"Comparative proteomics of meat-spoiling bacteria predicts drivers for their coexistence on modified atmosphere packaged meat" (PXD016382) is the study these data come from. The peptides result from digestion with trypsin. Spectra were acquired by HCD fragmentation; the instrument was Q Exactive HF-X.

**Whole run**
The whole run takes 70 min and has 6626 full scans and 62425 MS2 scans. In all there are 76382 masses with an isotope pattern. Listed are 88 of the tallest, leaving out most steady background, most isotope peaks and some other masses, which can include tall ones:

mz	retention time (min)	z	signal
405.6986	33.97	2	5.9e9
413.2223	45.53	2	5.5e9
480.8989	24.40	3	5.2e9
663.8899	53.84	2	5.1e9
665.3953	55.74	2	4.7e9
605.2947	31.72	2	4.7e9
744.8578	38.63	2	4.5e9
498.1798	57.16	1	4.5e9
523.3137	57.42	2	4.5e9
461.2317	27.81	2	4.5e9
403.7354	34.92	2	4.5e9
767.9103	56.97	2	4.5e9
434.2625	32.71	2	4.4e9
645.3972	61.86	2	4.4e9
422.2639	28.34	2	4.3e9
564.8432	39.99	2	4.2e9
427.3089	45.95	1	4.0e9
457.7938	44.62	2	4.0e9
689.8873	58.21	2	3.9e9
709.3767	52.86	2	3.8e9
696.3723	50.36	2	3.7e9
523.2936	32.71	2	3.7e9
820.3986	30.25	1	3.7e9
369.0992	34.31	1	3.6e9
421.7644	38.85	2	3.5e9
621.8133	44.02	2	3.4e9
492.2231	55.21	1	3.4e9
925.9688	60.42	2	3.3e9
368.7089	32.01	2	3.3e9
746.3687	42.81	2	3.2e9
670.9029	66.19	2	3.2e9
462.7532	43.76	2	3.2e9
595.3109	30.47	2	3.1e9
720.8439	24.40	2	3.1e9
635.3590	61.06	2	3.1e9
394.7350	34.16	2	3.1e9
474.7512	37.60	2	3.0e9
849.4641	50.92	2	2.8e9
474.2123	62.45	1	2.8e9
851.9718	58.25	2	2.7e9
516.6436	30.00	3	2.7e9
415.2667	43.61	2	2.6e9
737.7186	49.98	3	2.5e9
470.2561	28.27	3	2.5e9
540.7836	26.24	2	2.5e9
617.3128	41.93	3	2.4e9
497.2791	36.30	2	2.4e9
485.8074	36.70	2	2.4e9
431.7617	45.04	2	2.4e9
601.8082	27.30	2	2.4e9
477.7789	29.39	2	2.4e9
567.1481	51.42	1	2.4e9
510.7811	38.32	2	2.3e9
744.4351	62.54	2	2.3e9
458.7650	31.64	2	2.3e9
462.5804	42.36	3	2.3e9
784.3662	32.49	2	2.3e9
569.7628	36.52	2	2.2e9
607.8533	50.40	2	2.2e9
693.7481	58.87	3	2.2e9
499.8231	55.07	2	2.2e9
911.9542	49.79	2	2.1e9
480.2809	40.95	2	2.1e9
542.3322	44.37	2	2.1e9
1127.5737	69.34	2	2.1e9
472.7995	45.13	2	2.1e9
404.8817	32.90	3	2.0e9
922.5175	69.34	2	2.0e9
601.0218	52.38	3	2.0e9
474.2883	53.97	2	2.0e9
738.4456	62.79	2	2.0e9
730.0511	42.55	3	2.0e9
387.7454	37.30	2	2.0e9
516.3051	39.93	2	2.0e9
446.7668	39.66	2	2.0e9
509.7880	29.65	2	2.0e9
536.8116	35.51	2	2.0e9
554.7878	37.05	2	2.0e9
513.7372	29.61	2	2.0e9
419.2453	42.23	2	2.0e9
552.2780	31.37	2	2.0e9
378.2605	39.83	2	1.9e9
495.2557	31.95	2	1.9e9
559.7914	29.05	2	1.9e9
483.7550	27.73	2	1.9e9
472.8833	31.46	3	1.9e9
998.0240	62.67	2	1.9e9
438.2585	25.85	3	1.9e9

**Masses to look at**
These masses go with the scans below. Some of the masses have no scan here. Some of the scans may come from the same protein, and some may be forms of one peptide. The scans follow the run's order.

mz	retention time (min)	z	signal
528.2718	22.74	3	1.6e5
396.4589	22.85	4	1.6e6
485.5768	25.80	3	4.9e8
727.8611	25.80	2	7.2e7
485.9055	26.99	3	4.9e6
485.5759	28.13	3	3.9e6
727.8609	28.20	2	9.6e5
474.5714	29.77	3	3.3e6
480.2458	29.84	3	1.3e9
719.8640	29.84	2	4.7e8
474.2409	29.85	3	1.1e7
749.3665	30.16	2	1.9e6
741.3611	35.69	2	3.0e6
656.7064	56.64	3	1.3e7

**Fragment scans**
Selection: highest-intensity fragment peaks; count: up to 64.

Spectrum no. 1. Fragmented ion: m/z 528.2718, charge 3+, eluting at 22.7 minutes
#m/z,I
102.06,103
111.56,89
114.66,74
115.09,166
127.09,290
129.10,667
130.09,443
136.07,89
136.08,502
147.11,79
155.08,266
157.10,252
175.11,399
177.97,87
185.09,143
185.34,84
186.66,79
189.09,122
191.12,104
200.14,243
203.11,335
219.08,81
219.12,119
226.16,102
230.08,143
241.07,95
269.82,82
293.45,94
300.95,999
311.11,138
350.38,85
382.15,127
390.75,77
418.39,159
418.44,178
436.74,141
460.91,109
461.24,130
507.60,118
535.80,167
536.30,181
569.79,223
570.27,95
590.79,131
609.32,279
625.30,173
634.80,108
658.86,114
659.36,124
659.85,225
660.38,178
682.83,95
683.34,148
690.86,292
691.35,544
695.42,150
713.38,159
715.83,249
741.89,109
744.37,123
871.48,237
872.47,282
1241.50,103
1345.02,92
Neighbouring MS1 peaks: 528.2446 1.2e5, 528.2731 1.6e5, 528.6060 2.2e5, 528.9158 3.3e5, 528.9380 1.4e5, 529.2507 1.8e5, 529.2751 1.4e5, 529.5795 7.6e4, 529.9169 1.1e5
Peptide call: TTYM[Oxidation]AKPNEVERK
Confidence in the match: highly likely, 90%
From: Large ribosomal subunit protein uL13 (rplM, A0AAW9JRP5)
Identified fragments: 102.06 (imm E) | 129.10 (y(1)-H2O) | 130.09 (y(1)-NH3) | 136.08 (imm Y) | 147.11 (y(1)) | 175.11 (a(2)) | 185.09 (b(2)-H2O) | 203.11 (b(2)) | 382.15 (internal YM[Oxidation]A) | 460.91 (y(11)(3+)) | 461.24 (y(11)(3+)+i) | 535.80 (y(9)(2+)) | 536.30 (y(9)(2+)+i) | 609.32 (y(10)(2+)) | 658.86 (y(11)-CH4SO(2+)) | 659.36 (y(11)-CH4SO(2+)+i) | 660.38 (y(5)) | 690.86 (y(11)(2+)) | 871.48 (y(7))

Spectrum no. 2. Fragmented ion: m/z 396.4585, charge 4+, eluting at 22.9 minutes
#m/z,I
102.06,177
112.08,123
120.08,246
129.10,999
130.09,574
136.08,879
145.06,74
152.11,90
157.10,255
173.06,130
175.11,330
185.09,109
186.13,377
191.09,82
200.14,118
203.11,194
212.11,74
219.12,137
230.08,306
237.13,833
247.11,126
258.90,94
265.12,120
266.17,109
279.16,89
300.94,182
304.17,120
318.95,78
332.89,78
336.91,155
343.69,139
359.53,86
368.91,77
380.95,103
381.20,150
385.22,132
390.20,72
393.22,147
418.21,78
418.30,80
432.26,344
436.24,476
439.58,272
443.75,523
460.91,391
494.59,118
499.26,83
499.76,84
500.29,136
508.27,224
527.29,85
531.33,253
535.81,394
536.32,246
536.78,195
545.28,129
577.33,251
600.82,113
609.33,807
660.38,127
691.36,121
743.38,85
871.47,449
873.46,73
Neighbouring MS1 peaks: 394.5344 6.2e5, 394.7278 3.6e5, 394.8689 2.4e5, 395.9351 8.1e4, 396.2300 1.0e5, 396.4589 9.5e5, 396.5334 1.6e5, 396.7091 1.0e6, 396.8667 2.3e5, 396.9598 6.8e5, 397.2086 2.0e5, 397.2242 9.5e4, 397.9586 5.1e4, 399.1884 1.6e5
The same neutral mass as scan 1, at another charge and at about the same time. Shared peaks include that scan's b(2), y(5), y(7), y(9)(2+), y(10)(2+) and y(11)(3+).
Peptide call: TTYM[Oxidation]AKPNEVERK
Confidence in the match: almost certain, 99%
From: Large ribosomal subunit protein uL13 (rplM, A0AAW9JRP5)
Identified fragments: 102.06 (imm E) | 129.10 (y(1)-H2O) | 130.09 (y(1)-NH3) | 136.08 (imm Y) | 152.11 (y(2)(2+)) | 175.11 (a(2)) | 185.09 (b(2)-H2O) | 200.14 (internal AK) | 203.11 (b(2)) | 212.11 (internal PN) | 237.13 (internal TY-CO) | 247.11 (internal TY-H2O) | 265.12 (internal TY) | 266.17 (y(4)(2+)) | 432.26 (y(3)) | 436.24 (y(7)(2+)) | 460.91 (y(11)(3+)) | 494.59 (y(12)(3+)) | 500.29 (y(8)(2+)) | 527.29 (y(9)-NH3(2+)) | 531.33 (y(4)) | 535.81 (y(9)(2+)) | 577.33 (y(10)-CH4SO(2+)) | 600.82 (y(10)-NH3(2+)) | 609.33 (y(10)(2+)) | 660.38 (y(5)) | 871.47 (y(7))

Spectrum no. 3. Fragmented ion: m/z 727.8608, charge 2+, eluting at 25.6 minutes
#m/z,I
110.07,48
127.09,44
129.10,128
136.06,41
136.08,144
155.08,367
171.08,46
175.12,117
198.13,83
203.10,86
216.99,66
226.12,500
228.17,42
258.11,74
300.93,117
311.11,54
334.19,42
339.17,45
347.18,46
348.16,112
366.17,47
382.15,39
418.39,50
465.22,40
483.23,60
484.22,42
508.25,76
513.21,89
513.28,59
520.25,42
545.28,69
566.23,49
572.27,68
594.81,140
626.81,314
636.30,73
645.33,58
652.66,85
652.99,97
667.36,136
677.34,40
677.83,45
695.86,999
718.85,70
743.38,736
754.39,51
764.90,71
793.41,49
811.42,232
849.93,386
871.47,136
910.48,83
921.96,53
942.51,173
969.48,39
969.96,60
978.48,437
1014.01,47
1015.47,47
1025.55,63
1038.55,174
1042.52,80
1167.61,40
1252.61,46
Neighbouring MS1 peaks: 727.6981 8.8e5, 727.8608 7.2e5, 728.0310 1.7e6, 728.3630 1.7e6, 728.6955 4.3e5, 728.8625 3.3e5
Compared with scan 1, the neutral mass is about 128.09 Da lighter. The peaks in common include scan 1's b(2). Moved by the same mass, divided by the ion's charge: that scan's y(7) to 743.38 (y(6) here), y(10)(2+) to 545.28 (y(9)(2+) here), y(11)(2+) to 626.81 (y(10)(2+) here).
Peptide call: TTYM[Oxidation]AKPNEVER
Confidence in the match: almost certain, 99%
From: Large ribosomal subunit protein uL13 (rplM, A0AAW9JRP5)
Identified fragments: 136.08 (imm Y) | 175.12 (y(1)) | 203.10 (b(2)) | 347.18 (internal M[Oxidation]AK) | 348.16 (b(3)-H2O) | 366.17 (b(3)) | 382.15 (internal YM[Oxidation]A) | 513.21 (b(4)) | 513.28 (y(9)-CH4SO(2+)) | 545.28 (y(9)(2+)) | 566.23 (b(5)-H2O) | 594.81 (y(10)-CH4SO(2+)) | 626.81 (y(10)(2+)) | 645.33 (y(11)-CH4SO(2+)) | 677.34 (y(11)(2+)) | 677.83 (y(11)(2+)+i) | 695.86 (p-CH4SO(2+)) | 718.85 (p-H2O(2+)) | 743.38 (y(6)) | 871.47 (y(7)) | 942.51 (y(8)) | 1025.55 (y(9)-CH4SO) | 1252.61 (y(10))

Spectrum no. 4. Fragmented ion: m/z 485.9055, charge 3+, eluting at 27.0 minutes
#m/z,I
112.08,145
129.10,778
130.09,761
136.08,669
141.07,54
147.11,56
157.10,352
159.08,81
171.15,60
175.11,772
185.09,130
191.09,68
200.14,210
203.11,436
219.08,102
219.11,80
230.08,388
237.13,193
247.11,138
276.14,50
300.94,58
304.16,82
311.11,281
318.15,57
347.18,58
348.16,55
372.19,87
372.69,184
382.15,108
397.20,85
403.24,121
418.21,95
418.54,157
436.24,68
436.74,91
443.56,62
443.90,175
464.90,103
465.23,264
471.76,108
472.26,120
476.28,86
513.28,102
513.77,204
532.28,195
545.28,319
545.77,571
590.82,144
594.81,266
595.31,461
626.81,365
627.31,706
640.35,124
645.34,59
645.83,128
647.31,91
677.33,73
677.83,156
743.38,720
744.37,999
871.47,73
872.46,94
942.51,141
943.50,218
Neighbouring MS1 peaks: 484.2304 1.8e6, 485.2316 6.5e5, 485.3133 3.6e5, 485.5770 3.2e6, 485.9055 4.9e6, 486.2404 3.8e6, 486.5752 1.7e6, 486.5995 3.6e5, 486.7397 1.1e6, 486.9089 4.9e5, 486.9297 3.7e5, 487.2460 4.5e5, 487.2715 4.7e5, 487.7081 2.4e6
Against scan 3, this peptide measures about 0.99 Da heavier. Shared peaks include scan 3's b(2). Moved by the same mass, divided by the ion's charge: that scan's y(6) to 744.37, y(7) to 872.46, y(8) to 943.50, y(9)(2+) to 545.77, y(10)(2+) to 627.31.
Peptide call: TTYM[Oxidation]AKPN[Deamidated]EVER
Confidence in the match: almost certain, 99%
From: Large ribosomal subunit protein uL13 (rplM, A0AAW9JRP5)
Identified fragments: 136.08 (imm Y) | 175.11 (a(2)) | 185.09 (b(2)-H2O) | 203.11 (b(2)) | 304.16 (y(2)) | 347.18 (internal M[Oxidation]AK) | 348.16 (b(3)-H2O) | 372.69 (y(6)(2+)) | 403.24 (y(3)) | 418.54 (y(10)(3+)) | 436.74 (y(7)(2+)) | 472.26 (y(8)(2+)) | 513.77 (y(9)-CH4SO(2+)) | 532.28 (y(4)) | 545.77 (y(9)(2+)) | 595.31 (y(10)-CH4SO(2+)) | 627.31 (y(10)(2+)) | 645.83 (y(11)-CH4SO(2+)) | 647.31 (y(5)) | 677.83 (y(11)(2+)) | 744.37 (y(6)) | 872.46 (y(7)) | 943.50 (y(8))

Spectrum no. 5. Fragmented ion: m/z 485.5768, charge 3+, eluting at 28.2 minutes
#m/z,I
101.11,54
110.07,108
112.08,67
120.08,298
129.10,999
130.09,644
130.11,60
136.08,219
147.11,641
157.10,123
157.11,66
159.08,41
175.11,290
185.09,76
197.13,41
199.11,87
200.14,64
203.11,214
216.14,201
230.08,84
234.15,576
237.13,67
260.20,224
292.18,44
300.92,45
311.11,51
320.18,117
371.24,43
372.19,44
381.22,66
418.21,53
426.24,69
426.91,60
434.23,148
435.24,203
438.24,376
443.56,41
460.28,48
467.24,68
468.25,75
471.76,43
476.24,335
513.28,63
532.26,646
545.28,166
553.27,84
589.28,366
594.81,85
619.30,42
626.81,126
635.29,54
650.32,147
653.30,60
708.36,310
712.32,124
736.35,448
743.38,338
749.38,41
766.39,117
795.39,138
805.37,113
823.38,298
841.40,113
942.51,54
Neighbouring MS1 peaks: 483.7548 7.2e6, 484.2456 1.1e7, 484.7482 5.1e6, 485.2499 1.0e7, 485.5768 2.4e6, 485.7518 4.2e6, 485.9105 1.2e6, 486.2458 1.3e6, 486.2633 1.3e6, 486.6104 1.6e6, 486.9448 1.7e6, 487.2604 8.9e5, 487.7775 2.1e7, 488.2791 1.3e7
Same neutral mass as scan 3, in a different charge state, but 3 min later. Shared peaks include scan 3's b(2), y(6), y(8), y(9)(2+) and y(10)(2+).
Peptide call: TTYM[Oxidation]AKPNEVER
Confidence in the match: highly likely, 90%
From: Large ribosomal subunit protein uL13 (rplM, A0AAW9JRP5)
Identified fragments: 101.11 (imm K) | 136.08 (imm Y) | 157.11 (y(1)-H2O) | 175.11 (a(2)) | 185.09 (b(2)-H2O) | 203.11 (b(2)) | 372.19 (y(6)(2+)) | 418.21 (y(10)(3+)) | 471.76 (y(8)(2+)) | 513.28 (y(9)-CH4SO(2+)) | 545.28 (y(9)(2+)) | 594.81 (y(10)-CH4SO(2+)) | 626.81 (y(10)(2+)) | 743.38 (y(6)) | 942.51 (y(8))

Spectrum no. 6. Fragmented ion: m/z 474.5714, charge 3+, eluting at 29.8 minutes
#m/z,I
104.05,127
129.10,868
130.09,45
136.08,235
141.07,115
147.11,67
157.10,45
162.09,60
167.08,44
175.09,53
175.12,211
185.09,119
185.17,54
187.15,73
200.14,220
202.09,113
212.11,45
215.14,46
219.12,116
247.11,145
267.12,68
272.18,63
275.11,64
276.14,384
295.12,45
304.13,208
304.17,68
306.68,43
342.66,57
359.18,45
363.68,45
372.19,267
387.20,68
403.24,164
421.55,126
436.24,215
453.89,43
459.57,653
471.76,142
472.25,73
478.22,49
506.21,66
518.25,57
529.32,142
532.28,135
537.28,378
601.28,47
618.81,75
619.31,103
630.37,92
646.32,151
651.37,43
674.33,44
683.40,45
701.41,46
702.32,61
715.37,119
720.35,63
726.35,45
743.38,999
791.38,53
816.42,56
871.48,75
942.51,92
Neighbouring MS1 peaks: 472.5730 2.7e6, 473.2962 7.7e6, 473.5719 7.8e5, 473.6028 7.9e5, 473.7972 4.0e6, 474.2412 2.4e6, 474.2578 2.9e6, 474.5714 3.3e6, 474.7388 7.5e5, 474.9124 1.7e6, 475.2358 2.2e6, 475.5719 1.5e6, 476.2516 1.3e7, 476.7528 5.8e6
Peptide call: none found

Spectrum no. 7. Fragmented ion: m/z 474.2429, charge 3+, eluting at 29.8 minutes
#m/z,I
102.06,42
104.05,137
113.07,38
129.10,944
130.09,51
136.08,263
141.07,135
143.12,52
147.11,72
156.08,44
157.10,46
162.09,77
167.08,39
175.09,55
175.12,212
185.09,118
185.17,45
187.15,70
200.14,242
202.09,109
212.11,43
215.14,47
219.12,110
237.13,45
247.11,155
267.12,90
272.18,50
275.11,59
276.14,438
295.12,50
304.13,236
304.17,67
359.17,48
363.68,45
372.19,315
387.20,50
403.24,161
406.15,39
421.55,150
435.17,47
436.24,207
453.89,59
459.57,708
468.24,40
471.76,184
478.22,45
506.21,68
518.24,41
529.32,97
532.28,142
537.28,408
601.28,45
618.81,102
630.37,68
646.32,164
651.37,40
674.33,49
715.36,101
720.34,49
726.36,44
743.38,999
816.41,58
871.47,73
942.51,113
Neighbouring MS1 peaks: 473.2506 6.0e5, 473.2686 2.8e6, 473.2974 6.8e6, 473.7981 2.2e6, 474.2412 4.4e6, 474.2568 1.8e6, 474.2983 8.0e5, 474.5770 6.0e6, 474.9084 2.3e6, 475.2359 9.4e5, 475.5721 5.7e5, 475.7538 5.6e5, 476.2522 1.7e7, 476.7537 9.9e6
Compared with scan 3, the neutral mass is about 34.00 Da lighter. The peaks in common include scan 3's y(1), y(6), y(7) and y(8).
Peptide call: TT[Dehydrated]YMAKPNEVER
Confidence in the match: about even, 55%
Other contenders: T[Dehydrated]TYMAKPNEVER [less likely, 30%]
From: Large ribosomal subunit protein uL13 (rplM, A0AAW9JRP5)
Identified fragments for the leading candidate: 102.06 (imm E) | 104.05 (imm M) | 136.08 (imm Y) | 157.10 (a(2)) | 167.08 (b(2)-H2O) | 175.12 (y(1)) | 185.09 (b(2)) | 200.14 (internal AK) | 212.11 (internal PN) | 219.12 (internal T[Dehydrated]Y-CO) | 247.11 (internal T[Dehydrated]Y) | 267.12 (internal YM-CO) | 295.12 (internal YM) | 304.17 (y(2)) | 363.68 (y(6)-NH3(2+)) | 372.19 (y(6)(2+)) | 403.24 (y(3)) | 436.24 (y(7)(2+)) | 468.24 (p-H2O(3+)) | 471.76 (y(8)(2+)) | 532.28 (y(4)) | 537.28 (y(9)(2+)) | 618.81 (y(10)(2+)) | 646.32 (y(5)) | 726.36 (y(6)-NH3) | 743.38 (y(6)) | 871.47 (y(7)) | 942.51 (y(8))

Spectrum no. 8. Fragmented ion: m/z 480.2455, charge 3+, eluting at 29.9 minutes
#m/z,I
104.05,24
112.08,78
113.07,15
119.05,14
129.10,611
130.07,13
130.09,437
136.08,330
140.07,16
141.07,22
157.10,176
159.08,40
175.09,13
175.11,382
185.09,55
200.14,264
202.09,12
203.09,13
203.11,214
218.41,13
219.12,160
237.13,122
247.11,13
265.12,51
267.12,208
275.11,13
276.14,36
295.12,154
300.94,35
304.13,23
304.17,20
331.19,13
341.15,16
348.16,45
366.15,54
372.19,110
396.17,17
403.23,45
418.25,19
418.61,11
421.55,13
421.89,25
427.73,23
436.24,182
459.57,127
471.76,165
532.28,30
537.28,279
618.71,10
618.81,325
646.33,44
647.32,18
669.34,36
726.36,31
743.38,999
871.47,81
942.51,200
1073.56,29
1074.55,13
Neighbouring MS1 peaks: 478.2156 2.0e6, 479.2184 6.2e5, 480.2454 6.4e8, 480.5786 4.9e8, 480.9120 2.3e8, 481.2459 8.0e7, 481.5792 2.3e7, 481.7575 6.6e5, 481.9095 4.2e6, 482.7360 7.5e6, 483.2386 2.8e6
Against scan 3, this peptide measures about 15.99 Da lighter. The peaks in common include that scan's b(2), y(6), y(7) and y(8). Moved by the same mass, divided by the ion's charge: that scan's y(9)(2+) to 537.28, y(10)(2+) to 618.81, y(11)(2+) to 669.34.
Peptide call: TTYMAKPNEVER
Confidence in the match: almost certain, 99%
From: Large ribosomal subunit protein uL13 (rplM, A0AAW9JRP5)
Identified fragments: 104.05 (imm M) | 136.08 (imm Y) | 175.11 (a(2)) | 185.09 (b(2)-H2O) | 200.14 (internal AK) | 203.09 (internal MA) | 203.11 (b(2)) | 237.13 (internal TY-CO) | 247.11 (internal TY-H2O) | 265.12 (internal TY) | 267.12 (internal YM-CO) | 295.12 (internal YM) | 304.17 (y(2)) | 331.19 (internal MAK) | 341.15 (internal PNE) | 348.16 (b(3)-H2O) | 366.15 (internal YMA) | 372.19 (y(6)(2+)) | 396.17 (internal TYM) | 403.23 (y(3)) | 427.73 (y(7)-NH3(2+)) | 436.24 (y(7)(2+)) | 471.76 (y(8)(2+)) | 532.28 (y(4)) | 537.28 (y(9)(2+)) | 618.81 (y(10)(2+)) | 646.33 (y(5)) | 669.34 (y(11)(2+)) | 726.36 (y(6)-NH3) | 743.38 (y(6)) | 871.47 (y(7)) | 942.51 (y(8)) | 1073.56 (y(9))

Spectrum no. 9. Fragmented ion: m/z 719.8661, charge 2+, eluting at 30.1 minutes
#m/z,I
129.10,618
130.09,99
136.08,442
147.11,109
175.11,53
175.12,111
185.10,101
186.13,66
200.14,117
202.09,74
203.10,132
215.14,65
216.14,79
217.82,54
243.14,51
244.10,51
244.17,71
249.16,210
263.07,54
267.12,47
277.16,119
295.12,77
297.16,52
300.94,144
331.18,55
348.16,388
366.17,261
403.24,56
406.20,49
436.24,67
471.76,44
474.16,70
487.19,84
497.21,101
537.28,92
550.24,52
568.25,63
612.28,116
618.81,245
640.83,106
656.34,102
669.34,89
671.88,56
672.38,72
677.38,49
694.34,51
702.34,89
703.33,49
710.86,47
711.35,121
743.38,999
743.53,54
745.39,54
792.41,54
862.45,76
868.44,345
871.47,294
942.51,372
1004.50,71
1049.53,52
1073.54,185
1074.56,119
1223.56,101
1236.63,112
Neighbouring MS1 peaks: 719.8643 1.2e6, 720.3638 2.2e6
The same neutral mass as scan 8, in a different charge state and at about the same time. The peaks in common include scan 8's y(6), y(7), y(7)(2+), y(8), y(8)(2+), y(9)(2+), y(10)(2+) and y(11)(2+).
Peptide call: TTYMAKPNEVER
Confidence in the match: almost certain, 99%
From: Large ribosomal subunit protein uL13 (rplM, A0AAW9JRP5)
Identified fragments: 136.08 (imm Y) | 175.11 (a(2)) | 175.12 (y(1)) | 185.10 (b(2)-H2O) | 200.14 (internal AK) | 203.10 (b(2)) | 244.10 (internal NE) | 267.12 (internal YM-CO) | 295.12 (internal YM) | 331.18 (internal MAK) | 348.16 (b(3)-H2O) | 366.17 (b(3)) | 403.24 (y(3)) | 436.24 (y(7)(2+)) | 471.76 (y(8)(2+)) | 497.21 (b(4)) | 537.28 (y(9)(2+)) | 550.24 (b(5)-H2O) | 568.25 (b(5)) | 618.81 (y(10)(2+)) | 669.34 (y(11)(2+)) | 710.86 (p-H2O(2+)) | 711.35 (p-NH3(2+)) | 743.38 (y(6)) | 871.47 (y(7)) | 942.51 (y(8)) | 1236.63 (y(10))

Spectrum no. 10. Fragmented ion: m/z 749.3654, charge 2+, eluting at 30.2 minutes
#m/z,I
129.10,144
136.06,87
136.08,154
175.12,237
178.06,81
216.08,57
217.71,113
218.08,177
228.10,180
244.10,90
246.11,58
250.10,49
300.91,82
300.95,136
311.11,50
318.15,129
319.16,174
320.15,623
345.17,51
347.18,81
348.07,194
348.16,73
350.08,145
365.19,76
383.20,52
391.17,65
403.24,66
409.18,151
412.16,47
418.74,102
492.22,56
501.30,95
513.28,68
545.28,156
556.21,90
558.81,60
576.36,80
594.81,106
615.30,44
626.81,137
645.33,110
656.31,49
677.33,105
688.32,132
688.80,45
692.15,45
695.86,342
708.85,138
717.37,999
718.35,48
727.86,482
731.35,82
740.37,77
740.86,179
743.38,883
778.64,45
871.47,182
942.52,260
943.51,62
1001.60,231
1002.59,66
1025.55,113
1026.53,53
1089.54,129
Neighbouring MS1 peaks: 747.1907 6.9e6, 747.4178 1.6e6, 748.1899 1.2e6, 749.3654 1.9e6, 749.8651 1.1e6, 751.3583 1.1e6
Compared with scan 5, the neutral mass is about 43.01 Da heavier. Shared peaks include that scan's y(6), y(8), y(9)(2+) and y(10)(2+). Shifted by that mass: that scan's b(2) to 246.11.
Peptide call: [Carbamyl]-TTYM[Oxidation]AKPNEVER
Confidence in the match: highly likely, 85%
Other contenders: another sequence or form [less likely, 15%]
From: Large ribosomal subunit protein uL13 (rplM, A0AAW9JRP5)
Identified fragments: 136.08 (imm Y) | 175.12 (y(1)) | 228.10 (b(2)-H2O) | 246.11 (b(2)) | 347.18 (internal M[Oxidation]AK) | 391.17 (b(3)-H2O) | 403.24 (y(3)) | 409.18 (b(3)) | 412.16 (internal TYM[Oxidation]) | 492.22 (b(4)-CH4SO) | 513.28 (y(9)-CH4SO(2+)) | 545.28 (y(9)(2+)) | 556.21 (b(4)) | 594.81 (y(10)-CH4SO(2+)) | 626.81 (y(10)(2+)) | 645.33 (y(11)-CH4SO(2+)) | 677.33 (y(11)(2+)) | 717.37 (p-CH4SO(2+)) | 740.37 (p-H2O(2+)) | 740.86 (p-NH3(2+)) | 743.38 (y(6)) | 871.47 (y(7)) | 942.52 (y(8)) | 1025.55 (y(9)-CH4SO) | 1089.54 (y(9))

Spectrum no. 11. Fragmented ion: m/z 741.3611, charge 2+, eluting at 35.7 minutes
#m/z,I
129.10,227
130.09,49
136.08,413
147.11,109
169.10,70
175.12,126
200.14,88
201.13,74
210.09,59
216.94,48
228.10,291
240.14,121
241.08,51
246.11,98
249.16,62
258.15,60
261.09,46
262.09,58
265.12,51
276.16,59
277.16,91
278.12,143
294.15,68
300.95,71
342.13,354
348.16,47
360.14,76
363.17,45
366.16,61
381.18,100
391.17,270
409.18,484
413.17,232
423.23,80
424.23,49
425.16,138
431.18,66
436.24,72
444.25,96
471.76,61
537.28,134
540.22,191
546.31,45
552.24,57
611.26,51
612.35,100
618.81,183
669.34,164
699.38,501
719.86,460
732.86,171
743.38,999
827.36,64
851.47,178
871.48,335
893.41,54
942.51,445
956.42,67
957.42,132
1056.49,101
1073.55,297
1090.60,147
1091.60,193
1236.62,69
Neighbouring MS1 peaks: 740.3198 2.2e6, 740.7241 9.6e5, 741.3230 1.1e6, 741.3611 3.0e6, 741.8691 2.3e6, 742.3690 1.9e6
Against scan 10, this peptide measures about 16.01 Da lighter. The peaks in common include that scan's b(2), b(3), y(1), y(6), y(7) and y(8). Moved by the same mass, divided by the ion's charge: scan 10's b(4) to 540.22, y(9) to 1073.55, y(9)(2+) to 537.28, y(10)(2+) to 618.81, y(11)(2+) to 669.34.
Peptide call: [Carbamyl]-TTYMAKPNEVER
Confidence in the match: highly likely, 85%
Other contenders: another sequence or form [less likely, 15%]
From: Large ribosomal subunit protein uL13 (rplM, A0AAW9JRP5)
Identified fragments: 136.08 (imm Y) | 175.12 (y(1)) | 200.14 (internal AK) | 228.10 (b(2)-H2O) | 246.11 (b(2)) | 265.12 (internal TY) | 381.18 (a(3)) | 391.17 (b(3)-H2O) | 409.18 (b(3)) | 436.24 (y(7)(2+)) | 471.76 (y(8)(2+)) | 537.28 (y(9)(2+)) | 540.22 (b(4)) | 611.26 (b(5)) | 618.81 (y(10)(2+)) | 669.34 (y(11)(2+)) | 732.86 (p-NH3(2+)) | 743.38 (y(6)) | 871.48 (y(7)) | 942.51 (y(8)) | 1073.55 (y(9)) | 1236.62 (y(10))

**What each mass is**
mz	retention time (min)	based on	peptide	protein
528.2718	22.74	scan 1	TTYM[Oxidation]AKPNEVERK	rplM
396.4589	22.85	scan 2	TTYM[Oxidation]AKPNEVERK	rplM
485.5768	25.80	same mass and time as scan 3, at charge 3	TTYM[Oxidation]AKPNEVER	rplM
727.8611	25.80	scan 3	TTYM[Oxidation]AKPNEVER	rplM
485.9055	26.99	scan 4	TTYM[Oxidation]AKPN[Deamidated]EVER	rplM
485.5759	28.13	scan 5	TTYM[Oxidation]AKPNEVER	rplM
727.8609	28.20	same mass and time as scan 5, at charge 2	TTYM[Oxidation]AKPNEVER	rplM
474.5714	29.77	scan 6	unknown	-
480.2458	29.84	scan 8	TTYMAKPNEVER	rplM
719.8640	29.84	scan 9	TTYMAKPNEVER	rplM
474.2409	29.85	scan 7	TT[Dehydrated]YMAKPNEVER (site uncertain)	rplM
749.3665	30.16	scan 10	[Carbamyl]-TTYM[Oxidation]AKPNEVER	rplM
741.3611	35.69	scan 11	[Carbamyl]-TTYMAKPNEVER	rplM
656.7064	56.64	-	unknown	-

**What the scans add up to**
- Scans 1, 2, 3, 4, 5, 7, 8, 9, 10 and 11: 2 peptides of Large ribosomal subunit protein uL13 (rplM, A0AAW9JRP5). These scans cover residues 3-15 of its 147 residues.